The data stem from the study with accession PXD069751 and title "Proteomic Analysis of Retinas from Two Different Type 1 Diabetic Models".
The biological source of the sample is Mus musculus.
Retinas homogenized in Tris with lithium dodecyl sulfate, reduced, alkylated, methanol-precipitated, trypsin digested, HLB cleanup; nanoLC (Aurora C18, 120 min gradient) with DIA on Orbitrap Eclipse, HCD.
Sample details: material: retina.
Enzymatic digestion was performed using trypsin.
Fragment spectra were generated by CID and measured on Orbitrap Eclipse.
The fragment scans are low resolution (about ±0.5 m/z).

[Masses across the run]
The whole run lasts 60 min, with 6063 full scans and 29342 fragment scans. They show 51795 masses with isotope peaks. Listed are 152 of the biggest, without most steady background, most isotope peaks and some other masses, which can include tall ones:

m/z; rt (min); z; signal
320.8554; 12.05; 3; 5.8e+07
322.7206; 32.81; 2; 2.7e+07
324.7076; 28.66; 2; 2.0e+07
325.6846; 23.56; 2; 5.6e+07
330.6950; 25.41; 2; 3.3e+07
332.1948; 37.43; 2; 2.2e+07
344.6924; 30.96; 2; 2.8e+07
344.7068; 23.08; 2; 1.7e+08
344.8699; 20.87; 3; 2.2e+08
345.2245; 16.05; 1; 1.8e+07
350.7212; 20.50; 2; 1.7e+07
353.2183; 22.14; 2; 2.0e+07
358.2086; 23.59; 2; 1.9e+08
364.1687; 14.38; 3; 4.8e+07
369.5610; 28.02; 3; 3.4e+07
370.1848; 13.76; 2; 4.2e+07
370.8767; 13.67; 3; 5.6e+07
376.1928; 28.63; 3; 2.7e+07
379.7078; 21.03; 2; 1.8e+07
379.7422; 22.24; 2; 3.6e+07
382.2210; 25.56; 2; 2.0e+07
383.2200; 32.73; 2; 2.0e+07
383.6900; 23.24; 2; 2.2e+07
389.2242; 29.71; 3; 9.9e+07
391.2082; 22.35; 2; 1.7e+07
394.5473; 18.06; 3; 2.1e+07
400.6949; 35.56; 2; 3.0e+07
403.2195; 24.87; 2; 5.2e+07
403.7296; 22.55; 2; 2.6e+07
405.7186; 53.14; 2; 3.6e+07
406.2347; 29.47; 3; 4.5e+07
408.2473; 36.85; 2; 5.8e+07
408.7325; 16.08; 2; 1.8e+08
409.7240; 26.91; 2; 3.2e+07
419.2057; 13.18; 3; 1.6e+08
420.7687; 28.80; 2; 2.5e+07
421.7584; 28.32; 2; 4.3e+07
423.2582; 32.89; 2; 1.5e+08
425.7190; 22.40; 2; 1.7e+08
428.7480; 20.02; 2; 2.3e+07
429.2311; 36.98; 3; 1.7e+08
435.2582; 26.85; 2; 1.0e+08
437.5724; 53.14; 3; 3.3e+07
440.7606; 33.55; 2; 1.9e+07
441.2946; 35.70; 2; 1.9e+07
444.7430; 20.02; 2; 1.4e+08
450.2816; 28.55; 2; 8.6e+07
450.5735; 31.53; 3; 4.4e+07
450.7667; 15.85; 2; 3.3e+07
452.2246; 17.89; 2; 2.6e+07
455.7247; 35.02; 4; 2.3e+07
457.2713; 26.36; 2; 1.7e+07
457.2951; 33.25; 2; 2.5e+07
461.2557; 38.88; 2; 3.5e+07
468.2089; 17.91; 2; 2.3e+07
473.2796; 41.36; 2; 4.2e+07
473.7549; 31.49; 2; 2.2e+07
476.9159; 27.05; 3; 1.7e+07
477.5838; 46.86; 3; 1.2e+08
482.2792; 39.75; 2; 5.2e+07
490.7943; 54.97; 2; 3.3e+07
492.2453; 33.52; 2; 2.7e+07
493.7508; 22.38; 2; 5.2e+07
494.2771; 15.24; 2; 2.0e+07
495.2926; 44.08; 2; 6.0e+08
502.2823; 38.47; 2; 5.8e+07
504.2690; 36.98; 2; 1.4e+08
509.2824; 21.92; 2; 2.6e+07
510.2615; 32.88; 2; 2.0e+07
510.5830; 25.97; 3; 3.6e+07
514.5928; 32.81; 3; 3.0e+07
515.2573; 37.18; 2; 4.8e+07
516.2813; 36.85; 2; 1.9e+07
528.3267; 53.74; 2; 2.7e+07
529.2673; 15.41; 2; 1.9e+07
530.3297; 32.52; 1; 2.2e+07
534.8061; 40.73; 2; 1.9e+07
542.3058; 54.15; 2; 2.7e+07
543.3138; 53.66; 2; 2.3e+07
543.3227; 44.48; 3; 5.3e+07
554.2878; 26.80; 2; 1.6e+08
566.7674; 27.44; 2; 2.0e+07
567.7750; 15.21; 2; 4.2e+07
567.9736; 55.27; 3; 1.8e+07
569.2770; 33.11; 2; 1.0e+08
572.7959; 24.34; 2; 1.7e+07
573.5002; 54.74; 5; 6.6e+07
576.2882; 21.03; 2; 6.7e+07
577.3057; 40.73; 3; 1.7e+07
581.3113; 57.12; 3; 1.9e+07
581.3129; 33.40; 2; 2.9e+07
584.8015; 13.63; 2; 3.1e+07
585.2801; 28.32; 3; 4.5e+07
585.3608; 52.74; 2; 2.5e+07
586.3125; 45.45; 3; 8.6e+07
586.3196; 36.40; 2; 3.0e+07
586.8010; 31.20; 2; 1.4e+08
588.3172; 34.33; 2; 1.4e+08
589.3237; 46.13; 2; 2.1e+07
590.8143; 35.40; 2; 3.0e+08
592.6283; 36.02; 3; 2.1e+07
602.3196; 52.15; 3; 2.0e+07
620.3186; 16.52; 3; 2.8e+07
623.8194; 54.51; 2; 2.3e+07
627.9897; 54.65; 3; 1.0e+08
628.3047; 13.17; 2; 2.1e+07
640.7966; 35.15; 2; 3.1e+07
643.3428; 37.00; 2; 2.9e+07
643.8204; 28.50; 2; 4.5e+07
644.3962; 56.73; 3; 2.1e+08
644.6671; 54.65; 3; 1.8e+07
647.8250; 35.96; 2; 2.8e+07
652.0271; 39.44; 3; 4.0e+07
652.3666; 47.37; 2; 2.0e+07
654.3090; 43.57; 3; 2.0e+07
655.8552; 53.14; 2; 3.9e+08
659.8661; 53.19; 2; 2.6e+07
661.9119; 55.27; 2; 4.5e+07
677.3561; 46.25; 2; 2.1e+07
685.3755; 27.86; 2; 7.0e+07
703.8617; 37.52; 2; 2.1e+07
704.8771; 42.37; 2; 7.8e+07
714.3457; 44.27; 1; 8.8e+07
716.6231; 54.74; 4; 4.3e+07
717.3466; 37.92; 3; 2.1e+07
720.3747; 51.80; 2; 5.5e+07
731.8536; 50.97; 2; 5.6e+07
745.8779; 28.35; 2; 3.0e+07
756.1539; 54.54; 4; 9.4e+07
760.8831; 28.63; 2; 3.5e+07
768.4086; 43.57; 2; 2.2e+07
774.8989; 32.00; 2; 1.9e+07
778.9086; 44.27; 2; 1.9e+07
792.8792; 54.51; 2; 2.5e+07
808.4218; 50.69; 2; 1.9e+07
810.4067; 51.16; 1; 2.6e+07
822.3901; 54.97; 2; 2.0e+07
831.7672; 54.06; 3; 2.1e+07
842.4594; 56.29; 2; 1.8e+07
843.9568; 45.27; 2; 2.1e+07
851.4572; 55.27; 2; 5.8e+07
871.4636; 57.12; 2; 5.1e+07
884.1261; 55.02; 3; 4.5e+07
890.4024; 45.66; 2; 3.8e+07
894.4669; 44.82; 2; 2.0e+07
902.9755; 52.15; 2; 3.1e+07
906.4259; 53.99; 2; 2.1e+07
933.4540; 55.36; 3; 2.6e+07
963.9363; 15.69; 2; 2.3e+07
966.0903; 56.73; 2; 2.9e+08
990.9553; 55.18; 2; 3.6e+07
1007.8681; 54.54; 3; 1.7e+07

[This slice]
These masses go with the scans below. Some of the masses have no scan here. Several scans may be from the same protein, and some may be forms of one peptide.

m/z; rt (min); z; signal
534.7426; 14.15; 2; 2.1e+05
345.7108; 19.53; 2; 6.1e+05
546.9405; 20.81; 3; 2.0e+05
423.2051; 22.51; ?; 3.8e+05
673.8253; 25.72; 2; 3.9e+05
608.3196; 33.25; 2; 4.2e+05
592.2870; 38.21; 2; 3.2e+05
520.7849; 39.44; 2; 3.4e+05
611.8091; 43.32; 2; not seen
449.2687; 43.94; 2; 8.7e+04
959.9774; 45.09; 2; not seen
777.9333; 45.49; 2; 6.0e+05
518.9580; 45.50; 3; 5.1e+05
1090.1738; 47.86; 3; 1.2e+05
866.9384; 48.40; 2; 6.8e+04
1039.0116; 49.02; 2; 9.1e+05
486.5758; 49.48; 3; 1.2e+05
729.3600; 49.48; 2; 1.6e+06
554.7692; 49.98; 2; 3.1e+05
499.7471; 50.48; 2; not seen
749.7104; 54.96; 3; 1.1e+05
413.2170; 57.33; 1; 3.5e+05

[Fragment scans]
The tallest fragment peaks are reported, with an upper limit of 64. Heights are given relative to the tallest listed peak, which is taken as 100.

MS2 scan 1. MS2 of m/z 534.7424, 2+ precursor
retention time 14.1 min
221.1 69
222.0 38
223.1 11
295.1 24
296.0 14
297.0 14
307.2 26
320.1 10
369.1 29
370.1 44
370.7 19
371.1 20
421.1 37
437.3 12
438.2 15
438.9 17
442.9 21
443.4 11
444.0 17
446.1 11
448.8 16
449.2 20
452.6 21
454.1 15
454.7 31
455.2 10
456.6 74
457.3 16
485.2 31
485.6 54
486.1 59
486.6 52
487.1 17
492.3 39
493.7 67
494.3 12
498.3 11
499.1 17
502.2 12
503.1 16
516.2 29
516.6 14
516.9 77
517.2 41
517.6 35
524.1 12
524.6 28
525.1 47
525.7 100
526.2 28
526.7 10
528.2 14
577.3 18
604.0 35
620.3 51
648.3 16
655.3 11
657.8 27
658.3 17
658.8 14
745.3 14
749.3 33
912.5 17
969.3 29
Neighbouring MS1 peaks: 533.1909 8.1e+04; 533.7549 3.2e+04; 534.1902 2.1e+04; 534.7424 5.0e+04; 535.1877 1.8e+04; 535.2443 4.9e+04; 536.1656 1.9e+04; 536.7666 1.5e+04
Peptide call: VGYEQANC[Carbamidomethyl]K
How sure: 0.99
Could also be: none found
From: Beta-crystallin B2 (Crybb2, P62696)
Fragment assignments:
221.1 69 <?>
222.0 38 <?>
223.1 11 <?>
295.1 24 <?>
296.0 14 <?>
297.0 14 <?>
307.2 26 <y2>
320.1 10 <b3>
369.1 29 <?>
370.1 44 <?>
370.7 19 <?>
371.1 20 <?>
421.1 37 <y3>
437.3 12 <?>
438.2 15 <?>
438.9 17 <?>
442.9 21 <?>
443.4 11 <?>
444.0 17 <?>
446.1 11 <?>
448.8 16 <?>
449.2 20 <b4>
452.6 21 <?>
454.1 15 <?>
454.7 31 <?>
455.2 10 <?>
456.6 74 <y7^2>
457.3 16 <?>
485.2 31 <y8^2>
485.6 54 <?>
486.1 59 <?>
486.6 52 <?>
487.1 17 <?>
492.3 39 <y4>
493.7 67 <?>
494.3 12 <?>
498.3 11 <?>
499.1 17 <?>
502.2 12 <?>
503.1 16 <?>
516.2 29 <?>
516.6 14 <?>
516.9 77 <?>
517.2 41 <?>
517.6 35 <?>
524.1 12 <?>
524.6 28 <?>
525.1 47 <?>
525.7 100 <p-H2O^2>
526.2 28 <?>
526.7 10 <?>
528.2 14 <?>
577.3 18 <b5>
604.0 35 <?>
620.3 51 <y5>
648.3 16 <b6>
655.3 11 <?>
657.8 27 <?>
658.3 17 <?>
658.8 14 <?>
745.3 14 <b7-NH3>
749.3 33 <y6>
912.5 17 <y7>
969.3 29 <y8>

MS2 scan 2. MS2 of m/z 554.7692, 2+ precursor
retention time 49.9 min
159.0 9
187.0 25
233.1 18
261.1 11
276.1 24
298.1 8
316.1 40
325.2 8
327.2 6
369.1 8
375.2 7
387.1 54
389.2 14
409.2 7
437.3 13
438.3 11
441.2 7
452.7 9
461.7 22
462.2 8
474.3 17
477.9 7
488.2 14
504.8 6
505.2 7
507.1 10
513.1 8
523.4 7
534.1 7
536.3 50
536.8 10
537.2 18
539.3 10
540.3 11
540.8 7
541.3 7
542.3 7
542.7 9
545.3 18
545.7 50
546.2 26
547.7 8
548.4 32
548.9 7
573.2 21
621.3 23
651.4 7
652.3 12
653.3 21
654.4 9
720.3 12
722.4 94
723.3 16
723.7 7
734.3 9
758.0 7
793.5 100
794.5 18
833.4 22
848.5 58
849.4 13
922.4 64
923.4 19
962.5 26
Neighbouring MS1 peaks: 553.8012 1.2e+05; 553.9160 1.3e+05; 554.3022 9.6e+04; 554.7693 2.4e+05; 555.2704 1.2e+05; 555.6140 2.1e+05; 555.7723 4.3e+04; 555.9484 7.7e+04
Peptide call: DAEAWFLEK
How sure: 0.90
Could also be: DAEAWFIEK (0.05)
These differ only by I and L, which have the same mass.
From: Keratin, type I cytoskeletal 12 (Krt12, Q64291) (or a close relative), a common contaminant
Fragment assignments, taking the likeliest candidate:
159.0 9 <?>
187.0 25 <b2>
233.1 18 <?>
261.1 11 <?>
276.1 24 <y2>
298.1 8 <b3-H2O>
316.1 40 <b3>
325.2 8 <?>
327.2 6 <?>
369.1 8 <b4-H2O>
375.2 7 <?>
387.1 54 <b4>
389.2 14 <y3>
409.2 7 <?>
437.3 13 <?>
438.3 11 <?>
441.2 7 <?>
452.7 9 <?>
461.7 22 <y7^2>
462.2 8 <?>
474.3 17 <?>
477.9 7 <?>
488.2 14 <?>
504.8 6 <?>
505.2 7 <?>
507.1 10 <?>
513.1 8 <?>
523.4 7 <?>
534.1 7 <?>
536.3 50 <y4>
536.8 10 <?>
537.2 18 <?>
539.3 10 <?>
540.3 11 <?>
540.8 7 <?>
541.3 7 <?>
542.3 7 <?>
542.7 9 <?>
545.3 18 <?>
545.7 50 <p-H2O^2>
546.2 26 <?>
547.7 8 <?>
548.4 32 <?>
548.9 7 <?>
573.2 21 <b5>
621.3 23 <?>
651.4 7 <?>
652.3 12 <?>
653.3 21 <?>
654.4 9 <?>
720.3 12 <b6>
722.4 94 <y5>
723.3 16 <y5 iso1>
723.7 7 <?>
734.3 9 <?>
758.0 7 <?>
793.5 100 <y6>
794.5 18 <y6 iso1>
833.4 22 <b7>
848.5 58 <?>
849.4 13 <?>
922.4 64 <y7>
923.4 19 <y7 iso1>
962.5 26 <b8>

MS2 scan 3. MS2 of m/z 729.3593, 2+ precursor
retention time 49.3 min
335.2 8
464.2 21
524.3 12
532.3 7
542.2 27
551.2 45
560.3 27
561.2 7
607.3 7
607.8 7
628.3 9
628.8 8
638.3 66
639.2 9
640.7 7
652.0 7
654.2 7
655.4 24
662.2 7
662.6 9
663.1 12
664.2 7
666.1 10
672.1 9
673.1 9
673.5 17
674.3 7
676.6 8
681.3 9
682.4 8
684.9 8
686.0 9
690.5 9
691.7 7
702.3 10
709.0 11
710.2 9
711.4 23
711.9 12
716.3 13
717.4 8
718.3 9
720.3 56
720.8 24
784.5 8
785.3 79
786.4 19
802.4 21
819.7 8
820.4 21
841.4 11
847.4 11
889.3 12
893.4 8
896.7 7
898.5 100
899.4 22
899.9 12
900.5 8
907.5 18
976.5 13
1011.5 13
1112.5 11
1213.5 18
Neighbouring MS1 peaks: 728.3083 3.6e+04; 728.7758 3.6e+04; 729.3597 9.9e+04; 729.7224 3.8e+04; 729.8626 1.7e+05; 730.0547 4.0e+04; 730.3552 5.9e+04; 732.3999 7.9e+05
Peptide call: LMTTILFSSEC[Carbamidomethyl]R
How sure: 0.99
Could also be: none found
From: Secretoglobin family 2B member 2 (Scgb2b2, Q6UGQ3)
Fragment assignments:
335.2 8 <y2>
464.2 21 <y3>
524.3 12 <?>
532.3 7 <a5>
542.2 27 <b5-H2O>
551.2 45 <y4>
560.3 27 <b5>
561.2 7 <b5 iso1>
607.3 7 <y10^2>
607.8 7 <?>
628.3 9 <?>
628.8 8 <?>
638.3 66 <y5>
639.2 9 <y5 iso1>
640.7 7 <?>
652.0 7 <?>
654.2 7 <?>
655.4 24 <b6-H2O>
662.2 7 <?>
662.6 9 <?>
663.1 12 <?>
664.2 7 <?>
666.1 10 <?>
672.1 9 <?>
673.1 9 <?>
673.5 17 <b6>
674.3 7 <b6 iso1>
676.6 8 <?>
681.3 9 <?>
682.4 8 <?>
684.9 8 <?>
686.0 9 <?>
690.5 9 <?>
691.7 7 <?>
702.3 10 <?>
709.0 11 <?>
710.2 9 <?>
711.4 23 <?>
711.9 12 <?>
716.3 13 <?>
717.4 8 <?>
718.3 9 <?>
720.3 56 <p-H2O^2>
720.8 24 <?>
784.5 8 <?>
785.3 79 <y6>
786.4 19 <y6 iso1>
802.4 21 <b7-H2O>
819.7 8 <?>
820.4 21 <b7>
841.4 11 <?>
847.4 11 <?>
889.3 12 <?>
893.4 8 <?>
896.7 7 <?>
898.5 100 <y7>
899.4 22 <y7 iso1>
899.9 12 <?>
900.5 8 <?>
907.5 18 <b8>
976.5 13 <b9-H2O>
1011.5 13 <y8>
1112.5 11 <y9>
1213.5 18 <y10>

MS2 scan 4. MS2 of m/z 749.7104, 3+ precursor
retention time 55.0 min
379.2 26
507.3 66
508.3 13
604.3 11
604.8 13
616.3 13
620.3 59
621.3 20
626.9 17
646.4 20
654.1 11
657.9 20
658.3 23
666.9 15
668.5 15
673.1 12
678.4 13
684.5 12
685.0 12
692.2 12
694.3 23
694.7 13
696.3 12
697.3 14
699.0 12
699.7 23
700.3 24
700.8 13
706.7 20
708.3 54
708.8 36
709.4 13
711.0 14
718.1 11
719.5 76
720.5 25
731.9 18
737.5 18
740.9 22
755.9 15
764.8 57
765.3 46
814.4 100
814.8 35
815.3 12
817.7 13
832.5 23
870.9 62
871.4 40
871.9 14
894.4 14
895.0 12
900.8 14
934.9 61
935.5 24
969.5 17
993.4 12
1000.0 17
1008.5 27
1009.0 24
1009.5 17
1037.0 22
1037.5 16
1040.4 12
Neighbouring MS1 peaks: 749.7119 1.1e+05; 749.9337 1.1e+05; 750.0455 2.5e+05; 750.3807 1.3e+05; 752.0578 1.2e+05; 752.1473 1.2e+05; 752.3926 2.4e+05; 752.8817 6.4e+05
Peptide call: NFQIVHADDPDYIVLQFGR
How sure: 0.99
Could also be: none found
From: Tubby-related protein 1 (Tulp1, Q9Z273)
Fragment assignments:
379.2 26 <y3>
507.3 66 <y4>
508.3 13 <y4 iso1>
604.3 11 <y10^2>
604.8 13 <?>
616.3 13 <?>
620.3 59 <y5>
621.3 20 <y5 iso1>
626.9 17 <b11^2>
646.4 20 <?>
654.1 11 <?>
657.9 20 <?>
658.3 23 <?>
666.9 15 <?>
668.5 15 <?>
673.1 12 <?>
678.4 13 <?>
684.5 12 <?>
685.0 12 <?>
692.2 12 <?>
694.3 23 <?>
694.7 13 <?>
696.3 12 <?>
697.3 14 <?>
699.0 12 <?>
699.7 23 <?>
700.3 24 <?>
700.8 13 <?>
706.7 20 <?>
708.3 54 <b12^2>
708.8 36 <?>
709.4 13 <?>
711.0 14 <?>
718.1 11 <?>
719.5 76 <y6>
720.5 25 <y6 iso1>
731.9 18 <?>
737.5 18 <?>
740.9 22 <?>
755.9 15 <?>
764.8 57 <b13^2>
765.3 46 <?>
814.4 100 <b14^2>
814.8 35 <?>
815.3 12 <?>
817.7 13 <?>
832.5 23 <y7>
870.9 62 <b15^2>
871.4 40 <?>
871.9 14 <?>
894.4 14 <?>
895.0 12 <?>
900.8 14 <?>
934.9 61 <b16^2>
935.5 24 <?>
969.5 17 <?>
993.4 12 <y17^2>
1000.0 17 <?>
1008.5 27 <b17^2>
1009.0 24 <?>
1009.5 17 <?>
1037.0 22 <b18^2>
1037.5 16 <?>
1040.4 12 <b9>

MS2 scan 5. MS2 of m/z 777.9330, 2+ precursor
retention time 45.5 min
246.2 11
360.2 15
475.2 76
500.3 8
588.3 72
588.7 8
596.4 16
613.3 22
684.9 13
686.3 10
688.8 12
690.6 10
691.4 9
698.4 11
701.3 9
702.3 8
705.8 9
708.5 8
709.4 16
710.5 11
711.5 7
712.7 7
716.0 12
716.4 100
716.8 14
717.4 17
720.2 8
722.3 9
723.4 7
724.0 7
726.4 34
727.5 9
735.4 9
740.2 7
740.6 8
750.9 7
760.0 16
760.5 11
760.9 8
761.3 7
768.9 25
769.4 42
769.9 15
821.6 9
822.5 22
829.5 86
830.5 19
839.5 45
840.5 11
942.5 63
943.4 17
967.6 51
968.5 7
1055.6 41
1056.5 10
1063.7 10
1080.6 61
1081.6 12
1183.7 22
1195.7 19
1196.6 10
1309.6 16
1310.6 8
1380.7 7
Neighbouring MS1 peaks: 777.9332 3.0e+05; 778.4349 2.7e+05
Peptide call: VSNAQLLLQIDNAR
How sure: 0.99
Could also be: none found
From: Keratin, type I cytoskeletal 12 (Krt12, Q64291) (or a close relative), a common contaminant
Fragment assignments:
246.2 11 <y2>
360.2 15 <y3>
475.2 76 <y4>
500.3 8 <b5>
588.3 72 <y5>
588.7 8 <?>
596.4 16 <b6-NH3>
613.3 22 <b6>
684.9 13 <y12^2>
686.3 10 <?>
688.8 12 <?>
690.6 10 <?>
691.4 9 <?>
698.4 11 <y6-H2O or a7>
701.3 9 <?>
702.3 8 <?>
705.8 9 <?>
708.5 8 <b7-H2O>
709.4 16 <b7-NH3>
710.5 11 <?>
711.5 7 <?>
712.7 7 <?>
716.0 12 <?>
716.4 100 <y6>
716.8 14 <?>
717.4 17 <?>
720.2 8 <?>
722.3 9 <?>
723.4 7 <?>
724.0 7 <?>
726.4 34 <b7>
727.5 9 <b7 iso1>
735.4 9 <?>
740.2 7 <?>
740.6 8 <?>
750.9 7 <?>
760.0 16 <?>
760.5 11 <?>
760.9 8 <?>
761.3 7 <?>
768.9 25 <?>
769.4 42 <p-H2O^2>
769.9 15 <?>
821.6 9 <b8-H2O>
822.5 22 <b8-NH3>
829.5 86 <y7>
830.5 19 <y7 iso1>
839.5 45 <b8>
840.5 11 <b8 iso1>
942.5 63 <y8>
943.4 17 <y8 iso1>
967.6 51 <b9>
968.5 7 <b9 iso1>
1055.6 41 <y9>
1056.5 10 <y9 iso1>
1063.7 10 <b10-NH3>
1080.6 61 <b10>
1081.6 12 <b10 iso1>
1183.7 22 <y10>
1195.7 19 <b11>
1196.6 10 <b11 iso1>
1309.6 16 <b12>
1310.6 8 <b12 iso1>
1380.7 7 <b13>

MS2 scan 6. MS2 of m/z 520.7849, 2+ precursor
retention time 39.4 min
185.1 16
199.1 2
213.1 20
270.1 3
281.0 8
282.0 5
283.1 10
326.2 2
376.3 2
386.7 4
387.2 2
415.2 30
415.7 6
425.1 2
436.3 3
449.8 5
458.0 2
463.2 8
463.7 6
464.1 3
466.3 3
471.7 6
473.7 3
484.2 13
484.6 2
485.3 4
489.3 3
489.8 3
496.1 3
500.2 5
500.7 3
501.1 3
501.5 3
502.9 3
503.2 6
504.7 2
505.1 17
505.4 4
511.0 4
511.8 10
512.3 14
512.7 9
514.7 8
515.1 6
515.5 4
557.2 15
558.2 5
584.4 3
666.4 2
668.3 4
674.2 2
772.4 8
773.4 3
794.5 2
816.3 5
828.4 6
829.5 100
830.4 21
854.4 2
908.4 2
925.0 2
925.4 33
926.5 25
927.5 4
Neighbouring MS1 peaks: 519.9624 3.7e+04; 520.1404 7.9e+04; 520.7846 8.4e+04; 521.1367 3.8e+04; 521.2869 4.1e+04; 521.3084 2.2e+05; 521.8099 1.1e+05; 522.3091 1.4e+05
Peptide call: VIISAPSADAP
How sure: 0.99
Could also be: none found
From: Glyceraldehyde-3-phosphate dehydrogenase (Gapdh, P16858)
Fragment assignments:
185.1 16 <a2>
199.1 2 <?>
213.1 20 <b2>
270.1 3 <?>
281.0 8 <?>
282.0 5 <?>
283.1 10 <?>
326.2 2 <b3>
376.3 2 <?>
386.7 4 <?>
387.2 2 <?>
415.2 30 <?>
415.7 6 <?>
425.1 2 <?>
436.3 3 <?>
449.8 5 <?>
458.0 2 <?>
463.2 8 <?>
463.7 6 <?>
464.1 3 <?>
466.3 3 <b5-H2O>
471.7 6 <?>
473.7 3 <?>
484.2 13 <b5>
484.6 2 <?>
485.3 4 <?>
489.3 3 <?>
489.8 3 <?>
496.1 3 <?>
500.2 5 <?>
500.7 3 <?>
501.1 3 <?>
501.5 3 <?>
502.9 3 <?>
503.2 6 <?>
504.7 2 <?>
505.1 17 <?>
505.4 4 <?>
511.0 4 <?>
511.8 10 <p-H2O^2>
512.3 14 <?>
512.7 9 <?>
514.7 8 <?>
515.1 6 <?>
515.5 4 <?>
557.2 15 <y6>
558.2 5 <y6 iso1>
584.4 3 <?>
666.4 2 <?>
668.3 4 <?>
674.2 2 <?>
772.4 8 <?>
773.4 3 <?>
794.5 2 <?>
816.3 5 <?>
828.4 6 <y9>
829.5 100 <?>
830.4 21 <?>
854.4 2 <b9>
908.4 2 <?>
925.0 2 <?>
925.4 33 <b10>
926.5 25 <b10 iso1>
927.5 4 <?>

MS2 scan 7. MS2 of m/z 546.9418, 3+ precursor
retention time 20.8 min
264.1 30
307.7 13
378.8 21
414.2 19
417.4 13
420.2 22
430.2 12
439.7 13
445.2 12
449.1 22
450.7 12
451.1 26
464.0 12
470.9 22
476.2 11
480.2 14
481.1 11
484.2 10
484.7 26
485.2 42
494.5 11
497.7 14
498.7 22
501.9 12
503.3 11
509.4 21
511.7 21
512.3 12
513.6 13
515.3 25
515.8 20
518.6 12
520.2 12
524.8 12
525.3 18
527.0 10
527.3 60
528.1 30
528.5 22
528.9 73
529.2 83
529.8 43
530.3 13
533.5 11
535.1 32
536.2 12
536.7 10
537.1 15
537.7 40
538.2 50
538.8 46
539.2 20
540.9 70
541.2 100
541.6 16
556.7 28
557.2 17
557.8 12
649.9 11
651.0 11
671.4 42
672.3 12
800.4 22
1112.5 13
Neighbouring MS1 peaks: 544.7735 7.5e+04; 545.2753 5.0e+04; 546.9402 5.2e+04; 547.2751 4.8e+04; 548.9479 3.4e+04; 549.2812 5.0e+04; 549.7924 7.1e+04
Peptide call: GPGETDKDPAGSPAALR
How sure: 0.99
Could also be: none found
From: Tubby-related protein 1 (Tulp1, Q9Z273)
Fragment assignments:
264.1 30 <y5^2>
307.7 13 <y6^2>
378.8 21 <?>
414.2 19 <?>
417.4 13 <?>
420.2 22 <y9^2>
430.2 12 <y4>
439.7 13 <?>
445.2 12 <?>
449.1 22 <b9^2>
450.7 12 <?>
451.1 26 <?>
464.0 12 <?>
470.9 22 <?>
476.2 11 <?>
480.2 14 <?>
481.1 11 <?>
484.2 10 <?>
484.7 26 <b10^2>
485.2 42 <?>
494.5 11 <?>
497.7 14 <?>
498.7 22 <?>
501.9 12 <?>
503.3 11 <?>
509.4 21 <y5-H2O>
511.7 21 <?>
512.3 12 <?>
513.6 13 <b11^2>
515.3 25 <?>
515.8 20 <?>
518.6 12 <?>
520.2 12 <?>
524.8 12 <?>
525.3 18 <?>
527.0 10 <?>
527.3 60 <y5>
528.1 30 <?>
528.5 22 <?>
528.9 73 <?>
529.2 83 <?>
529.8 43 <?>
530.3 13 <?>
533.5 11 <?>
535.1 32 <?>
536.2 12 <?>
536.7 10 <?>
537.1 15 <?>
537.7 40 <?>
538.2 50 <?>
538.8 46 <?>
539.2 20 <?>
540.9 70 <?>
541.2 100 <p-H2O^3>
541.6 16 <?>
556.7 28 <b12^2>
557.2 17 <b6>
557.8 12 <?>
649.9 11 <y13^2>
651.0 11 <?>
671.4 42 <y7>
672.3 12 <y7 iso1>
800.4 22 <b8>
1112.5 13 <b12>

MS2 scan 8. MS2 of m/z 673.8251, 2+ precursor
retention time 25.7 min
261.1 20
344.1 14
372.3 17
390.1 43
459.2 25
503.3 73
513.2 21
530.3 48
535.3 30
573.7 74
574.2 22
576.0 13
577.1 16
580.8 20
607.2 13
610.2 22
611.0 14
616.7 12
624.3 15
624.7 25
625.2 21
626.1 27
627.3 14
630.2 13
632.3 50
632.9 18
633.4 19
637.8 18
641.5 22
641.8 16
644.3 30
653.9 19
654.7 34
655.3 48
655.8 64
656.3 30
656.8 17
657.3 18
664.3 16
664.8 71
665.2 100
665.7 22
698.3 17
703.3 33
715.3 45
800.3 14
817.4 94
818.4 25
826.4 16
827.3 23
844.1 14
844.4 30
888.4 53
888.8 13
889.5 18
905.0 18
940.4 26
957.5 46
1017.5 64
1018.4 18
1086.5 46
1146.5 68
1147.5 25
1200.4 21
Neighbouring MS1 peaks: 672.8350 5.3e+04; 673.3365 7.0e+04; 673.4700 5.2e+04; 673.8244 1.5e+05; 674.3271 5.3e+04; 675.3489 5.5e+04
Peptide call: SLEEANAELENK
How sure: 0.99
Could also be: none found
From: Keratin, type I cytoskeletal 12 (Krt12, Q64291) (or a close relative), a common contaminant
Fragment assignments:
261.1 20 <y2>
344.1 14 <?>
372.3 17 <?>
390.1 43 <y3>
459.2 25 <b4>
503.3 73 <y4>
513.2 21 <?>
530.3 48 <b5>
535.3 30 <?>
573.7 74 <y10^2>
574.2 22 <?>
576.0 13 <?>
577.1 16 <?>
580.8 20 <?>
607.2 13 <?>
610.2 22 <?>
611.0 14 <?>
616.7 12 <?>
624.3 15 <?>
624.7 25 <?>
625.2 21 <?>
626.1 27 <?>
627.3 14 <?>
630.2 13 <?>
632.3 50 <y5>
632.9 18 <?>
633.4 19 <?>
637.8 18 <?>
641.5 22 <?>
641.8 16 <?>
644.3 30 <b6>
653.9 19 <?>
654.7 34 <?>
655.3 48 <?>
655.8 64 <?>
656.3 30 <?>
656.8 17 <?>
657.3 18 <?>
664.3 16 <?>
664.8 71 <?>
665.2 100 <p-H2O^2>
665.7 22 <?>
698.3 17 <b7-NH3>
703.3 33 <y6>
715.3 45 <b7>
800.3 14 <?>
817.4 94 <y7>
818.4 25 <y7 iso1>
826.4 16 <b8-H2O>
827.3 23 <b8-NH3>
844.1 14 <?>
844.4 30 <b8>
888.4 53 <y8>
888.8 13 <?>
889.5 18 <?>
905.0 18 <?>
940.4 26 <b9-NH3>
957.5 46 <b9>
1017.5 64 <y9>
1018.4 18 <y9 iso1>
1086.5 46 <b10>
1146.5 68 <y10>
1147.5 25 <y10 iso1>
1200.4 21 <b11>

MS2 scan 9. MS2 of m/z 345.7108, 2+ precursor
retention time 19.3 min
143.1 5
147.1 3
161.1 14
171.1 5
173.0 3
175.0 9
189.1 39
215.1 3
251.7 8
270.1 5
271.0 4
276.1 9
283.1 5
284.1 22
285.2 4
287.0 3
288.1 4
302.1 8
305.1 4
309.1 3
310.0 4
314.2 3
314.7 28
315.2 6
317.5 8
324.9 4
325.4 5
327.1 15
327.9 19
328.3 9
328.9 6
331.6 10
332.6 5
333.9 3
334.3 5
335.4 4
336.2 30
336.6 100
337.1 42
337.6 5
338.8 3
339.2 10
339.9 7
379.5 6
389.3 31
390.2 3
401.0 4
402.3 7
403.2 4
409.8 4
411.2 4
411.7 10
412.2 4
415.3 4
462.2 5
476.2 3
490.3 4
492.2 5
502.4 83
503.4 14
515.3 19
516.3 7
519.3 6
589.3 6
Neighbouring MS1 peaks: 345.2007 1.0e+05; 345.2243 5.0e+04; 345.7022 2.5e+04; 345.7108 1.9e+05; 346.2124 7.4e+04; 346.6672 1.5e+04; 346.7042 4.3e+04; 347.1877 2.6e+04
Peptide call: STVGKAK
How sure: 0.85
Could also be: none found
From: Formin-binding protein 1-like (Fnbp1l, Q8K012)
Fragment assignments:
143.1 5 <?>
147.1 3 <y1>
161.1 14 <a2>
171.1 5 <b2-H2O>
173.0 3 <?>
175.0 9 <?>
189.1 39 <b2>
215.1 3 <?>
251.7 8 <?>
270.1 5 <b3-H2O>
271.0 4 <?>
276.1 9 <?>
283.1 5 <?>
284.1 22 <?>
285.2 4 <?>
287.0 3 <?>
288.1 4 <b3>
302.1 8 <y6^2>
305.1 4 <?>
309.1 3 <?>
310.0 4 <?>
314.2 3 <?>
314.7 28 <?>
315.2 6 <?>
317.5 8 <?>
324.9 4 <?>
325.4 5 <?>
327.1 15 <b4-H2O>
327.9 19 <?>
328.3 9 <?>
328.9 6 <?>
331.6 10 <?>
332.6 5 <?>
333.9 3 <?>
334.3 5 <?>
335.4 4 <?>
336.2 30 <?>
336.6 100 <p-H2O^2>
337.1 42 <?>
337.6 5 <?>
338.8 3 <?>
339.2 10 <?>
339.9 7 <?>
379.5 6 <?>
389.3 31 <?>
390.2 3 <?>
401.0 4 <?>
402.3 7 <?>
403.2 4 <?>
409.8 4 <?>
411.2 4 <?>
411.7 10 <?>
412.2 4 <?>
415.3 4 <?>
462.2 5 <?>
476.2 3 <?>
490.3 4 <?>
492.2 5 <?>
502.4 83 <y5>
503.4 14 <y5 iso1>
515.3 19 <?>
516.3 7 <?>
519.3 6 <?>
589.3 6 <?>

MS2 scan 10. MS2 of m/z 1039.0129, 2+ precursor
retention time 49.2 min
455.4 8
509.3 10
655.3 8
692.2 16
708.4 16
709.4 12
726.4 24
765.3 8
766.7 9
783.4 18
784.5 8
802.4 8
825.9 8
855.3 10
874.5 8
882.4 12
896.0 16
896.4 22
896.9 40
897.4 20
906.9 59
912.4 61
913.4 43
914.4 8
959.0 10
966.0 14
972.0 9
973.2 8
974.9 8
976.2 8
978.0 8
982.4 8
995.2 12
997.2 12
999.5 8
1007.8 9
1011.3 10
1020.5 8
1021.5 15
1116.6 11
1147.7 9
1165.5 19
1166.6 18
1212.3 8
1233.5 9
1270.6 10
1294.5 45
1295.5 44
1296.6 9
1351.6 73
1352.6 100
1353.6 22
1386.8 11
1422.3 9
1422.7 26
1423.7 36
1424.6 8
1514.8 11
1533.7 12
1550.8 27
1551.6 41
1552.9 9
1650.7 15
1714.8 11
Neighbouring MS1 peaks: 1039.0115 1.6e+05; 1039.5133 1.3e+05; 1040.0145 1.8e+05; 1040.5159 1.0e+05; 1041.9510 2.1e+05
Peptide call: AGSVLVQAGPWVGYEQANCK
How sure: 0.99
Could also be: none found
From: Beta-crystallin B2 (Crybb2, P62696)
Fragment assignments:
455.4 8 <?>
509.3 10 <b6-H2O>
655.3 8 <b7>
692.2 16 <y6>
708.4 16 <b8-H2O>
709.4 12 <?>
726.4 24 <b8>
765.3 8 <b9-H2O>
766.7 9 <?>
783.4 18 <b9>
784.5 8 <b9 iso1>
802.4 8 <?>
825.9 8 <y15^2>
855.3 10 <y7>
874.5 8 <?>
882.4 12 <y16^2>
896.0 16 <?>
896.4 22 <?>
896.9 40 <?>
897.4 20 <?>
906.9 59 <?>
912.4 61 <y8>
913.4 43 <y8 iso1>
914.4 8 <?>
959.0 10 <?>
966.0 14 <?>
972.0 9 <?>
973.2 8 <?>
974.9 8 <y18^2>
976.2 8 <?>
978.0 8 <?>
982.4 8 <?>
995.2 12 <?>
997.2 12 <?>
999.5 8 <?>
1007.8 9 <?>
1011.3 10 <y9>
1020.5 8 <?>
1021.5 15 <?>
1116.6 11 <?>
1147.7 9 <b12-H2O>
1165.5 19 <b12>
1166.6 18 <?>
1212.3 8 <?>
1233.5 9 <?>
1270.6 10 <?>
1294.5 45 <y11>
1295.5 44 <y11 iso1>
1296.6 9 <?>
1351.6 73 <y12>
1352.6 100 <?>
1353.6 22 <?>
1386.8 11 <?>
1422.3 9 <?>
1422.7 26 <y13>
1423.7 36 <?>
1424.6 8 <?>
1514.8 11 <b15>
1533.7 12 <?>
1550.8 27 <y14>
1551.6 41 <?>
1552.9 9 <?>
1650.7 15 <?>
1714.8 11 <?>

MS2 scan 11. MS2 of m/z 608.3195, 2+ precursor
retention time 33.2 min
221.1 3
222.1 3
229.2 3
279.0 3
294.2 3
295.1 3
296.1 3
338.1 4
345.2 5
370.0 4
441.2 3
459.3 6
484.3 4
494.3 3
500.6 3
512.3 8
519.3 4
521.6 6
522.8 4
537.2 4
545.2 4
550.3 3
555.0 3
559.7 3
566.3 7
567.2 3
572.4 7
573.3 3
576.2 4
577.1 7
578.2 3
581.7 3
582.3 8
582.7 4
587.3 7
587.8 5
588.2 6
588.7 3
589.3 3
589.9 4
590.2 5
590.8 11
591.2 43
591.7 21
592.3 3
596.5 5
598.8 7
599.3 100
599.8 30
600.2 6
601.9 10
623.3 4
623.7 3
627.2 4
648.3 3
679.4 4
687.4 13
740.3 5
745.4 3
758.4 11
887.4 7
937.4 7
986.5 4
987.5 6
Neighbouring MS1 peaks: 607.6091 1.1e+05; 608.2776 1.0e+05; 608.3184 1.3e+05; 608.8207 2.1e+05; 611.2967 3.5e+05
Peptide call: QTVEADINGLR
How sure: 0.99
Could also be: none found
From: Keratin, type I cytoskeletal 12 (Krt12, Q64291) (or a close relative), a common contaminant
Fragment assignments:
221.1 3 <?>
222.1 3 <?>
229.2 3 <?>
279.0 3 <?>
294.2 3 <?>
295.1 3 <?>
296.1 3 <?>
338.1 4 <?>
345.2 5 <y3>
370.0 4 <?>
441.2 3 <b4-NH3>
459.3 6 <y4>
484.3 4 <?>
494.3 3 <?>
500.6 3 <?>
512.3 8 <b5-NH3>
519.3 4 <?>
521.6 6 <?>
522.8 4 <?>
537.2 4 <?>
545.2 4 <?>
550.3 3 <?>
555.0 3 <?>
559.7 3 <?>
566.3 7 <?>
567.2 3 <?>
572.4 7 <y5>
573.3 3 <y5 iso1>
576.2 4 <?>
577.1 7 <?>
578.2 3 <?>
581.7 3 <?>
582.3 8 <?>
582.7 4 <?>
587.3 7 <?>
587.8 5 <?>
588.2 6 <?>
588.7 3 <?>
589.3 3 <?>
589.9 4 <?>
590.2 5 <?>
590.8 11 <?>
591.2 43 <?>
591.7 21 <?>
592.3 3 <?>
596.5 5 <?>
598.8 7 <?>
599.3 100 <p-H2O^2>
599.8 30 <?>
600.2 6 <?>
601.9 10 <?>
623.3 4 <?>
623.7 3 <?>
627.2 4 <b6-NH3>
648.3 3 <?>
679.4 4 <?>
687.4 13 <y6>
740.3 5 <?>
745.4 3 <?>
758.4 11 <y7>
887.4 7 <y8>
937.4 7 <?>
986.5 4 <y9>
987.5 6 <?>

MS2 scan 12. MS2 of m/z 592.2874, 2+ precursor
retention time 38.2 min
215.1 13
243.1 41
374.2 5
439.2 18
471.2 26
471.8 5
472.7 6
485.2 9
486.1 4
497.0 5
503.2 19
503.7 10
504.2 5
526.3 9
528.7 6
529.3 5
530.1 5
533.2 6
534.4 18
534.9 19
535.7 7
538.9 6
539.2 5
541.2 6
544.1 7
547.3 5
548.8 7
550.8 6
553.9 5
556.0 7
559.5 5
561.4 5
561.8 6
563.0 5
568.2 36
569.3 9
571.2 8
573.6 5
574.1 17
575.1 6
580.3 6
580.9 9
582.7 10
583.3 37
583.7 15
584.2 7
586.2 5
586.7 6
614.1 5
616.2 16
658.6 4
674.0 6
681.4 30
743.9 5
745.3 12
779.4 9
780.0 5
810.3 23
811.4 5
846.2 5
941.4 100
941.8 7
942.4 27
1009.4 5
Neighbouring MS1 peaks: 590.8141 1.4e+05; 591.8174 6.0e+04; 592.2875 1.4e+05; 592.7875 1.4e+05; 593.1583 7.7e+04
Peptide call: LEMEIETYR
How sure: 0.99
Could also be: none found
From: Keratin, type I cytoskeletal 12 (Krt12, Q64291) (or a close relative), a common contaminant
Fragment assignments:
215.1 13 <a2>
243.1 41 <b2>
374.2 5 <b3>
439.2 18 <y3>
471.2 26 <y7^2>
471.8 5 <?>
472.7 6 <?>
485.2 9 <b4-H2O>
486.1 4 <?>
497.0 5 <?>
503.2 19 <b4>
503.7 10 <?>
504.2 5 <?>
526.3 9 <?>
528.7 6 <?>
529.3 5 <?>
530.1 5 <?>
533.2 6 <?>
534.4 18 <?>
534.9 19 <?>
535.7 7 <?>
538.9 6 <?>
539.2 5 <?>
541.2 6 <?>
544.1 7 <?>
547.3 5 <?>
548.8 7 <?>
550.8 6 <?>
553.9 5 <?>
556.0 7 <?>
559.5 5 <?>
561.4 5 <?>
561.8 6 <?>
563.0 5 <?>
568.2 36 <y4>
569.3 9 <y4 iso1>
571.2 8 <?>
573.6 5 <?>
574.1 17 <?>
575.1 6 <?>
580.3 6 <?>
580.9 9 <?>
582.7 10 <?>
583.3 37 <p-H2O^2>
583.7 15 <?>
584.2 7 <?>
586.2 5 <?>
586.7 6 <?>
614.1 5 <?>
616.2 16 <b5>
658.6 4 <?>
674.0 6 <?>
681.4 30 <y5>
743.9 5 <?>
745.3 12 <b6>
779.4 9 <?>
780.0 5 <?>
810.3 23 <y6>
811.4 5 <y6 iso1>
846.2 5 <?>
941.4 100 <y7>
941.8 7 <?>
942.4 27 <?>
1009.4 5 <b8>

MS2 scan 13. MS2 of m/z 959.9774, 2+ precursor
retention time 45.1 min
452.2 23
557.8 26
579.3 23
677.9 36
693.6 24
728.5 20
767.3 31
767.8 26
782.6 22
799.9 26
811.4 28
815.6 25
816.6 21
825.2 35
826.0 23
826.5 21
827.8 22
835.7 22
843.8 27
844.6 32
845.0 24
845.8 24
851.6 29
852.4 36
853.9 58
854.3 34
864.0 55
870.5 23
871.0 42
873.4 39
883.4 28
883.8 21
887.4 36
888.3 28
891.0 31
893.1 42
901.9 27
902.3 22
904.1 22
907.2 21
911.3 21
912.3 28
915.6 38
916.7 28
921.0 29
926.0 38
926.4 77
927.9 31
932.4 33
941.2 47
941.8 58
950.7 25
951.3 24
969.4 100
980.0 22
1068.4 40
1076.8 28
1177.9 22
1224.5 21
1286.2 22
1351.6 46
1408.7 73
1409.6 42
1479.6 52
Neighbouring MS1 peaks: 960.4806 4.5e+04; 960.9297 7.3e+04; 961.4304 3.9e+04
Peptide call: VLVQAGPWVGYEQANC[Carbamidomethyl]K
How sure: 0.90
Could also be: none found
From: Beta-crystallin B2 (Crybb2, P62696)
Fragment assignments:
452.2 23 <?>
557.8 26 <?>
579.3 23 <?>
677.9 36 <?>
693.6 24 <?>
728.5 20 <?>
767.3 31 <?>
767.8 26 <?>
782.6 22 <?>
799.9 26 <?>
811.4 28 <?>
815.6 25 <?>
816.6 21 <?>
825.2 35 <?>
826.0 23 <?>
826.5 21 <?>
827.8 22 <?>
835.7 22 <?>
843.8 27 <?>
844.6 32 <?>
845.0 24 <?>
845.8 24 <?>
851.6 29 <b8>
852.4 36 <?>
853.9 58 <y15^2>
854.3 34 <?>
864.0 55 <?>
870.5 23 <?>
871.0 42 <?>
873.4 39 <?>
883.4 28 <?>
883.8 21 <?>
887.4 36 <?>
888.3 28 <?>
891.0 31 <?>
893.1 42 <?>
901.9 27 <?>
902.3 22 <?>
904.1 22 <?>
907.2 21 <?>
911.3 21 <?>
912.3 28 <y7>
915.6 38 <?>
916.7 28 <?>
921.0 29 <?>
926.0 38 <?>
926.4 77 <?>
927.9 31 <?>
932.4 33 <?>
941.2 47 <?>
941.8 58 <?>
950.7 25 <?>
951.3 24 <?>
969.4 100 <y8>
980.0 22 <?>
1068.4 40 <y9>
1076.8 28 <?>
1177.9 22 <?>
1224.5 21 <?>
1286.2 22 <?>
1351.6 46 <y11>
1408.7 73 <y12>
1409.6 42 <y12 iso1>
1479.6 52 <y13>

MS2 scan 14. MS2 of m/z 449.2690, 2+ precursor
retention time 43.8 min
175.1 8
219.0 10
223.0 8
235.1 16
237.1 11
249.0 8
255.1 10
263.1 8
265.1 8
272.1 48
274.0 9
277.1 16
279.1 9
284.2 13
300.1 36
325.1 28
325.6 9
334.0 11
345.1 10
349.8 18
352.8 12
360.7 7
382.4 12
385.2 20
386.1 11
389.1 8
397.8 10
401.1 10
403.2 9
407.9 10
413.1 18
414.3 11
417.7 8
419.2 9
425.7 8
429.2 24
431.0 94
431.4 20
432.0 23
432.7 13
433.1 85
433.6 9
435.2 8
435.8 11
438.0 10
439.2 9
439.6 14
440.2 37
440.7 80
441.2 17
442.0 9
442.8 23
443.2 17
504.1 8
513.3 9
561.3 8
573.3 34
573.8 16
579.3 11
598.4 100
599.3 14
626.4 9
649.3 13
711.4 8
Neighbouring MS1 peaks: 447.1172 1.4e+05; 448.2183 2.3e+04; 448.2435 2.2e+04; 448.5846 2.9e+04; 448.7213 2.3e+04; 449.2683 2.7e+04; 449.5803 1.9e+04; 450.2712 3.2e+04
Peptide call: WINVLPR
How sure: 0.90
Could also be: WLVQVPR (0.05)
More than one sequence is compatible with the scan.
From: Exocrine gland secreted peptide 18 (Esp18, A8R0V1)
Fragment assignments, taking the likeliest candidate:
175.1 8 <y1>
219.0 10 <?>
223.0 8 <?>
235.1 16 <?>
237.1 11 <?>
249.0 8 <?>
255.1 10 <?>
263.1 8 <?>
265.1 8 <?>
272.1 48 <y2 or a2>
274.0 9 <?>
277.1 16 <?>
279.1 9 <?>
284.2 13 <?>
300.1 36 <b2>
325.1 28 <?>
325.6 9 <?>
334.0 11 <?>
345.1 10 <?>
349.8 18 <?>
352.8 12 <?>
360.7 7 <?>
382.4 12 <?>
385.2 20 <y3>
386.1 11 <?>
389.1 8 <?>
397.8 10 <?>
401.1 10 <?>
403.2 9 <?>
407.9 10 <?>
413.1 18 <?>
414.3 11 <?>
417.7 8 <?>
419.2 9 <?>
425.7 8 <?>
429.2 24 <?>
431.0 94 <?>
431.4 20 <?>
432.0 23 <?>
432.7 13 <?>
433.1 85 <?>
433.6 9 <?>
435.2 8 <?>
435.8 11 <?>
438.0 10 <?>
439.2 9 <?>
439.6 14 <?>
440.2 37 <?>
440.7 80 <p-H2O^2>
441.2 17 <?>
442.0 9 <?>
442.8 23 <?>
443.2 17 <?>
504.1 8 <?>
513.3 9 <b4>
561.3 8 <?>
573.3 34 <?>
573.8 16 <?>
579.3 11 <?>
598.4 100 <y5>
599.3 14 <y5 iso1>
626.4 9 <b5>
649.3 13 <?>
711.4 8 <y6>

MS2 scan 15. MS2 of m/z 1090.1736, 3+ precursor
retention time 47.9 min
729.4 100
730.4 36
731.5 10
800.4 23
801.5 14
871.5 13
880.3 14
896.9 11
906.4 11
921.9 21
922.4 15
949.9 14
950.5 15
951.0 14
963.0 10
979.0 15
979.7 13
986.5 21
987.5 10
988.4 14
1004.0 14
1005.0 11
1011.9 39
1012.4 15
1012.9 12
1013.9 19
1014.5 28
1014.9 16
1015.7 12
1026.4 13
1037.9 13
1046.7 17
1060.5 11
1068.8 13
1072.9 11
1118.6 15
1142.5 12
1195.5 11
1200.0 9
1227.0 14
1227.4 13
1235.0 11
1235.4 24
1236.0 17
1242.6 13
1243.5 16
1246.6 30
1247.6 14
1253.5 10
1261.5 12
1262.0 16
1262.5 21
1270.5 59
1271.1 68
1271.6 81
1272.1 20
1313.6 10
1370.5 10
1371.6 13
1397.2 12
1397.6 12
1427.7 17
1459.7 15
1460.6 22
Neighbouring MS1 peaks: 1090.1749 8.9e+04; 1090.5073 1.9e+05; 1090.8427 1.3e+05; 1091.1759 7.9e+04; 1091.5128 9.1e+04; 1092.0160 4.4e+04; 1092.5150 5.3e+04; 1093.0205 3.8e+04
Peptide call: NHEEELQSFQAGGPGEVNVEMDAAPGVDLTK
How sure: 0.90
Could also be: none found
From: Keratin, type I cytoskeletal 12 (Krt12, Q64291) (or a close relative), a common contaminant
Fragment assignments:
729.4 100 <y7>
730.4 36 <y7 iso1>
731.5 10 <?>
800.4 23 <y8>
801.5 14 <y8 iso1>
871.5 13 <y9>
880.3 14 <b7>
896.9 11 <?>
906.4 11 <?>
921.9 21 <y18^2>
922.4 15 <?>
949.9 14 <y19^2>
950.5 15 <?>
951.0 14 <?>
963.0 10 <?>
979.0 15 <?>
979.7 13 <?>
986.5 21 <y10>
987.5 10 <y10 iso1>
988.4 14 <?>
1004.0 14 <?>
1005.0 11 <?>
1011.9 39 <b19^2>
1012.4 15 <?>
1012.9 12 <?>
1013.9 19 <y21^2>
1014.5 28 <?>
1014.9 16 <?>
1015.7 12 <?>
1026.4 13 <?>
1037.9 13 <?>
1046.7 17 <?>
1060.5 11 <?>
1068.8 13 <?>
1072.9 11 <?>
1118.6 15 <?>
1142.5 12 <?>
1195.5 11 <?>
1200.0 9 <?>
1227.0 14 <?>
1227.4 13 <?>
1235.0 11 <b23^2>
1235.4 24 <?>
1236.0 17 <?>
1242.6 13 <b10>
1243.5 16 <?>
1246.6 30 <y12>
1247.6 14 <y12 iso1>
1253.5 10 <?>
1261.5 12 <?>
1262.0 16 <?>
1262.5 21 <?>
1270.5 59 <b24^2>
1271.1 68 <?>
1271.6 81 <?>
1272.1 20 <?>
1313.6 10 <b11>
1370.5 10 <b12>
1371.6 13 <?>
1397.2 12 <b27^2>
1397.6 12 <?>
1427.7 17 <b13>
1459.7 15 <y14>
1460.6 22 <?>

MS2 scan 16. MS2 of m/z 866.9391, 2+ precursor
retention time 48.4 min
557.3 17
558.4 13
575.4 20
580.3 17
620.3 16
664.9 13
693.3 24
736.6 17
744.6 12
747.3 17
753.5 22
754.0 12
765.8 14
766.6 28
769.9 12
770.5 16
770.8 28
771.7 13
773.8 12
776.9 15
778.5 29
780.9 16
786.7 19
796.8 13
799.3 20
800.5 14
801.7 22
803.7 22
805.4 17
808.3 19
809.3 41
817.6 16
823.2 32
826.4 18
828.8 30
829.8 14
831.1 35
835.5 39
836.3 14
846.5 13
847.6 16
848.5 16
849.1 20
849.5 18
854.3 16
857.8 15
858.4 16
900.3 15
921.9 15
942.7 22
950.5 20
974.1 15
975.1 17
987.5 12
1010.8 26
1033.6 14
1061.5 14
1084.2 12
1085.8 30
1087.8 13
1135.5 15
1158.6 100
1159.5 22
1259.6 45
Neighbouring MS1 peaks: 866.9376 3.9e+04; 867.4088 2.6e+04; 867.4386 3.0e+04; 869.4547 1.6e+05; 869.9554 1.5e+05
Peptide call: FLNVTPNVEVNVECR
How sure: 0.99
Could also be: none found
From: Sodium/potassium-transporting ATPase subunit beta-2 (Atp1b2, P14231)
Fragment assignments:
557.3 17 <b5-H2O>
558.4 13 <?>
575.4 20 <b5>
580.3 17 <?>
620.3 16 <y5>
664.9 13 <?>
693.3 24 <?>
736.6 17 <?>
744.6 12 <?>
747.3 17 <?>
753.5 22 <?>
754.0 12 <?>
765.8 14 <?>
766.6 28 <?>
769.9 12 <?>
770.5 16 <?>
770.8 28 <?>
771.7 13 <?>
773.8 12 <?>
776.9 15 <?>
778.5 29 <?>
780.9 16 <?>
786.7 19 <?>
796.8 13 <?>
799.3 20 <?>
800.5 14 <?>
801.7 22 <?>
803.7 22 <?>
805.4 17 <?>
808.3 19 <?>
809.3 41 <?>
817.6 16 <?>
823.2 32 <?>
826.4 18 <?>
828.8 30 <?>
829.8 14 <?>
831.1 35 <?>
835.5 39 <?>
836.3 14 <?>
846.5 13 <?>
847.6 16 <?>
848.5 16 <?>
849.1 20 <?>
849.5 18 <?>
854.3 16 <?>
857.8 15 <?>
858.4 16 <?>
900.3 15 <?>
921.9 15 <?>
942.7 22 <?>
950.5 20 <?>
974.1 15 <?>
975.1 17 <?>
987.5 12 <?>
1010.8 26 <?>
1033.6 14 <?>
1061.5 14 <y9>
1084.2 12 <?>
1085.8 30 <?>
1087.8 13 <?>
1135.5 15 <?>
1158.6 100 <y10>
1159.5 22 <y10 iso1>
1259.6 45 <y11>

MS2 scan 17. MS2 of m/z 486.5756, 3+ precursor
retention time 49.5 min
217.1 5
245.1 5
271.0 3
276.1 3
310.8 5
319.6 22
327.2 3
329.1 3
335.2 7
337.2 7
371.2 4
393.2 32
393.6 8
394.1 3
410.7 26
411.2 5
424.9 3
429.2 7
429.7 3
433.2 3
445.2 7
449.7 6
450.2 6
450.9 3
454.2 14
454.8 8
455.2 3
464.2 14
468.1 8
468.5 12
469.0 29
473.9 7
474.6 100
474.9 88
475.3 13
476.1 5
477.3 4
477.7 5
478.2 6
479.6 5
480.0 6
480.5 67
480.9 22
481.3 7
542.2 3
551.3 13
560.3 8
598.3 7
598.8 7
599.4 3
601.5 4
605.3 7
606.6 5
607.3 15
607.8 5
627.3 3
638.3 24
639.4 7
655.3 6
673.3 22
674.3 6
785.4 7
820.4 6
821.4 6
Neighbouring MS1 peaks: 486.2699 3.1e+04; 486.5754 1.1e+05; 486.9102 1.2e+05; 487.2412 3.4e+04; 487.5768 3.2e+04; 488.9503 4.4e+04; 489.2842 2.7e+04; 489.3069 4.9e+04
The same neutral mass as scan 3, in a different charge state and at about the same time. The peaks in common include that scan's b5, b7, y2, y3, y4, y5, y6 and y10^2.
Peptide call: LMTTILFSSEC[Carbamidomethyl]R
How sure: 0.99
Could also be: none found
From: Secretoglobin family 2B member 2 (Scgb2b2, Q6UGQ3)
Fragment assignments:
217.1 5 <a2>
245.1 5 <b2>
271.0 3 <?>
276.1 3 <?>
310.8 5 <?>
319.6 22 <y5^2>
327.2 3 <?>
329.1 3 <?>
335.2 7 <y2>
337.2 7 <?>
371.2 4 <?>
393.2 32 <y6^2>
393.6 8 <?>
394.1 3 <?>
410.7 26 <b7^2>
411.2 5 <?>
424.9 3 <?>
429.2 7 <b4-H2O>
429.7 3 <?>
433.2 3 <?>
445.2 7 <?>
449.7 6 <y7^2>
450.2 6 <?>
450.9 3 <?>
454.2 14 <b8^2>
454.8 8 <?>
455.2 3 <?>
464.2 14 <y3>
468.1 8 <?>
468.5 12 <?>
469.0 29 <?>
473.9 7 <?>
474.6 100 <?>
474.9 88 <?>
475.3 13 <?>
476.1 5 <?>
477.3 4 <?>
477.7 5 <?>
478.2 6 <?>
479.6 5 <?>
480.0 6 <?>
480.5 67 <p-H2O^3>
480.9 22 <?>
481.3 7 <?>
542.2 3 <?>
551.3 13 <y4>
560.3 8 <b5>
598.3 7 <?>
598.8 7 <?>
599.4 3 <?>
601.5 4 <?>
605.3 7 <?>
606.6 5 <?>
607.3 15 <y10^2>
607.8 5 <?>
627.3 3 <?>
638.3 24 <y5>
639.4 7 <y5 iso1>
655.3 6 <?>
673.3 22 <?>
674.3 6 <?>
785.4 7 <y6>
820.4 6 <b7>
821.4 6 <?>

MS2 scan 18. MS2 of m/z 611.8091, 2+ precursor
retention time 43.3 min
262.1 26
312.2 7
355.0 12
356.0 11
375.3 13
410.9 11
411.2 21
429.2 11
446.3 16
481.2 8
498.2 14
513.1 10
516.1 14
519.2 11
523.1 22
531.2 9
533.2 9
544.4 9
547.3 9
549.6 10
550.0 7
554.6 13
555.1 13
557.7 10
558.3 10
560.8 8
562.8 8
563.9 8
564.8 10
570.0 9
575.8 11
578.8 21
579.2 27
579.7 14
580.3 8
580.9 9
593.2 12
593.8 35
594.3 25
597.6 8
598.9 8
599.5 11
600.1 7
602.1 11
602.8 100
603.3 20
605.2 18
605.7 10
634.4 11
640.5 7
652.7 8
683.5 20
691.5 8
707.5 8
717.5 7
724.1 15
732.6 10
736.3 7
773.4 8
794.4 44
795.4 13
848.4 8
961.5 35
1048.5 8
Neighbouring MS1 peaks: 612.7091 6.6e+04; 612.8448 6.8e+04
Peptide call: [Acetyl]-SLSVC[Carbamidomethyl]TSALSR
How sure: 0.99
Could also be: none found
From: Keratin, type I cytoskeletal 12 (Krt12, Q64291) (or a close relative), a common contaminant
Fragment assignments:
262.1 26 <y2>
312.2 7 <b3-H2O>
355.0 12 <?>
356.0 11 <?>
375.3 13 <y3>
410.9 11 <?>
411.2 21 <b4-H2O>
429.2 11 <b4>
446.3 16 <y4>
481.2 8 <?>
498.2 14 <?>
513.1 10 <?>
516.1 14 <?>
519.2 11 <?>
523.1 22 <?>
531.2 9 <?>
533.2 9 <y5>
544.4 9 <?>
547.3 9 <y10^2>
549.6 10 <?>
550.0 7 <?>
554.6 13 <?>
555.1 13 <?>
557.7 10 <?>
558.3 10 <?>
560.8 8 <?>
562.8 8 <?>
563.9 8 <?>
564.8 10 <?>
570.0 9 <?>
575.8 11 <?>
578.8 21 <?>
579.2 27 <?>
579.7 14 <?>
580.3 8 <?>
580.9 9 <?>
593.2 12 <?>
593.8 35 <?>
594.3 25 <?>
597.6 8 <?>
598.9 8 <?>
599.5 11 <?>
600.1 7 <?>
602.1 11 <?>
602.8 100 <p-H2O^2>
603.3 20 <?>
605.2 18 <?>
605.7 10 <?>
634.4 11 <y6>
640.5 7 <?>
652.7 8 <?>
683.5 20 <?>
691.5 8 <?>
707.5 8 <?>
717.5 7 <?>
724.1 15 <?>
732.6 10 <?>
736.3 7 <?>
773.4 8 <?>
794.4 44 <y7>
795.4 13 <y7 iso1>
848.4 8 <b8>
961.5 35 <b9>
1048.5 8 <b10>

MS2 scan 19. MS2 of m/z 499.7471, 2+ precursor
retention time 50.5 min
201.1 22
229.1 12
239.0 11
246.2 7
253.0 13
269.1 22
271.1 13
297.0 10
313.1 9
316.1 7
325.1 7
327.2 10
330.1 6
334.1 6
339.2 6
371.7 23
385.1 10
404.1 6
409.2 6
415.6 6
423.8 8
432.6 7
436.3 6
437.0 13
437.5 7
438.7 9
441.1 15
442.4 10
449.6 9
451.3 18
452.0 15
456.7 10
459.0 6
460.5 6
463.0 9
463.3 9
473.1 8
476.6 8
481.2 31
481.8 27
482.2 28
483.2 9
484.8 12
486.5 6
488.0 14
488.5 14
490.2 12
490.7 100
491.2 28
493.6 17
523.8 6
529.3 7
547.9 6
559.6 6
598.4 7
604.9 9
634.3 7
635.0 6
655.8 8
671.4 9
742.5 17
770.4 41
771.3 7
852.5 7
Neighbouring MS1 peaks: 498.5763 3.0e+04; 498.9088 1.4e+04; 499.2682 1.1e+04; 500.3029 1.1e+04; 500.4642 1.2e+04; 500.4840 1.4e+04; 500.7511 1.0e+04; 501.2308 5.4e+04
Peptide call: WALHPC[Carbamidomethyl]SK
How sure: 0.50
Could also be: none found
From: Zinc finger protein 770 (Znf770, Q8BIQ8), if the peptide is right
Fragment assignments:
201.1 22 <?>
229.1 12 <?>
239.0 11 <?>
246.2 7 <?>
253.0 13 <?>
269.1 22 <?>
271.1 13 <?>
297.0 10 <?>
313.1 9 <?>
316.1 7 <?>
325.1 7 <?>
327.2 10 <?>
330.1 6 <?>
334.1 6 <?>
339.2 6 <?>
371.7 23 <?>
385.1 10 <?>
404.1 6 <?>
409.2 6 <?>
415.6 6 <?>
423.8 8 <?>
432.6 7 <?>
436.3 6 <?>
437.0 13 <?>
437.5 7 <?>
438.7 9 <?>
441.1 15 <?>
442.4 10 <?>
449.6 9 <?>
451.3 18 <?>
452.0 15 <?>
456.7 10 <?>
459.0 6 <?>
460.5 6 <?>
463.0 9 <?>
463.3 9 <?>
473.1 8 <y4-H2O>
476.6 8 <?>
481.2 31 <?>
481.8 27 <?>
482.2 28 <?>
483.2 9 <?>
484.8 12 <?>
486.5 6 <?>
488.0 14 <?>
488.5 14 <?>
490.2 12 <b4-H2O>
490.7 100 <p-H2O^2>
491.2 28 <?>
493.6 17 <?>
523.8 6 <?>
529.3 7 <?>
547.9 6 <?>
559.6 6 <?>
598.4 7 <?>
604.9 9 <?>
634.3 7 <?>
635.0 6 <?>
655.8 8 <?>
671.4 9 <?>
742.5 17 <?>
770.4 41 <?>
771.3 7 <?>
852.5 7 <b7>

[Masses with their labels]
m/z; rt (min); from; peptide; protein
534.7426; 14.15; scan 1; VGYEQANC[Carbamidomethyl]K; Crybb2
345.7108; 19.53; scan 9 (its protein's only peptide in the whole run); STVGKAK; Fnbp1l (rests on one peptide)
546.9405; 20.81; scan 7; GPGETDKDPAGSPAALR; Tulp1
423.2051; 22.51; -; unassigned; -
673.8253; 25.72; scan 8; SLEEANAELENK; Krt12 (or a close relative), a contaminant
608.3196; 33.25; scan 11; QTVEADINGLR; Krt12 (or a close relative), a contaminant
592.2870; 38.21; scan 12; LEMEIETYR; Krt12 (or a close relative), a contaminant
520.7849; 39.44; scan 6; VIISAPSADAP; Gapdh
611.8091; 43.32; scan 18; [Acetyl]-SLSVC[Carbamidomethyl]TSALSR; Krt12 (or a close relative), a contaminant
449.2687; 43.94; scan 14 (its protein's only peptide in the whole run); WINVLPR; Esp18 (rests on one peptide)
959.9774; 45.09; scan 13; VLVQAGPWVGYEQANC[Carbamidomethyl]K; Crybb2
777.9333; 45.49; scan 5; VSNAQLLLQIDNAR; Krt12 (or a close relative), a contaminant
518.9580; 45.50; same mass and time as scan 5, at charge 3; VSNAQLLLQIDNAR; Krt12 (or a close relative), a contaminant
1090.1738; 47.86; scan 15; NHEEELQSFQAGGPGEVNVEMDAAPGVDLTK; Krt12 (or a close relative), a contaminant
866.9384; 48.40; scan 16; FLNVTPNVEVNVECR; Atp1b2
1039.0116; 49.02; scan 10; AGSVLVQAGPWVGYEQANCK; Crybb2
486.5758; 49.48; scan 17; LMTTILFSSEC[Carbamidomethyl]R; Scgb2b2
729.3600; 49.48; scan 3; LMTTILFSSEC[Carbamidomethyl]R; Scgb2b2
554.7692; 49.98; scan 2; DAEAWFLEK; Krt12 (or a close relative), a contaminant
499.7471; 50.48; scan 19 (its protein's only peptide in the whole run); WALHPC[Carbamidomethyl]SK (only a guess); Znf770, if the peptide is right (rests on one peptide)
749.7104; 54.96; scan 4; NFQIVHADDPDYIVLQFGR; Tulp1
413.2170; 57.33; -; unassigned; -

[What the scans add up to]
- Scans 1, 10 and 13: 3 peptides of Beta-crystallin B2 (Crybb2, P62696). These scans cover residues 49-68 of its 205 residues.
- Scans 2, 5, 8, 11, 12, 15 and 18: 7 peptides of Keratin, type I cytoskeletal 12 (Krt12, Q64291), a common contaminant. These scans cover residues 2-12, 139-150, 188-201, 219-229, 259-289, 308-316 and 415-423 of its 487 residues.
- Scans 4 and 7: 2 peptides of Tubby-related protein 1 (Tulp1, Q9Z273). These scans cover residues 195-211 and 491-509 of its 543 residues.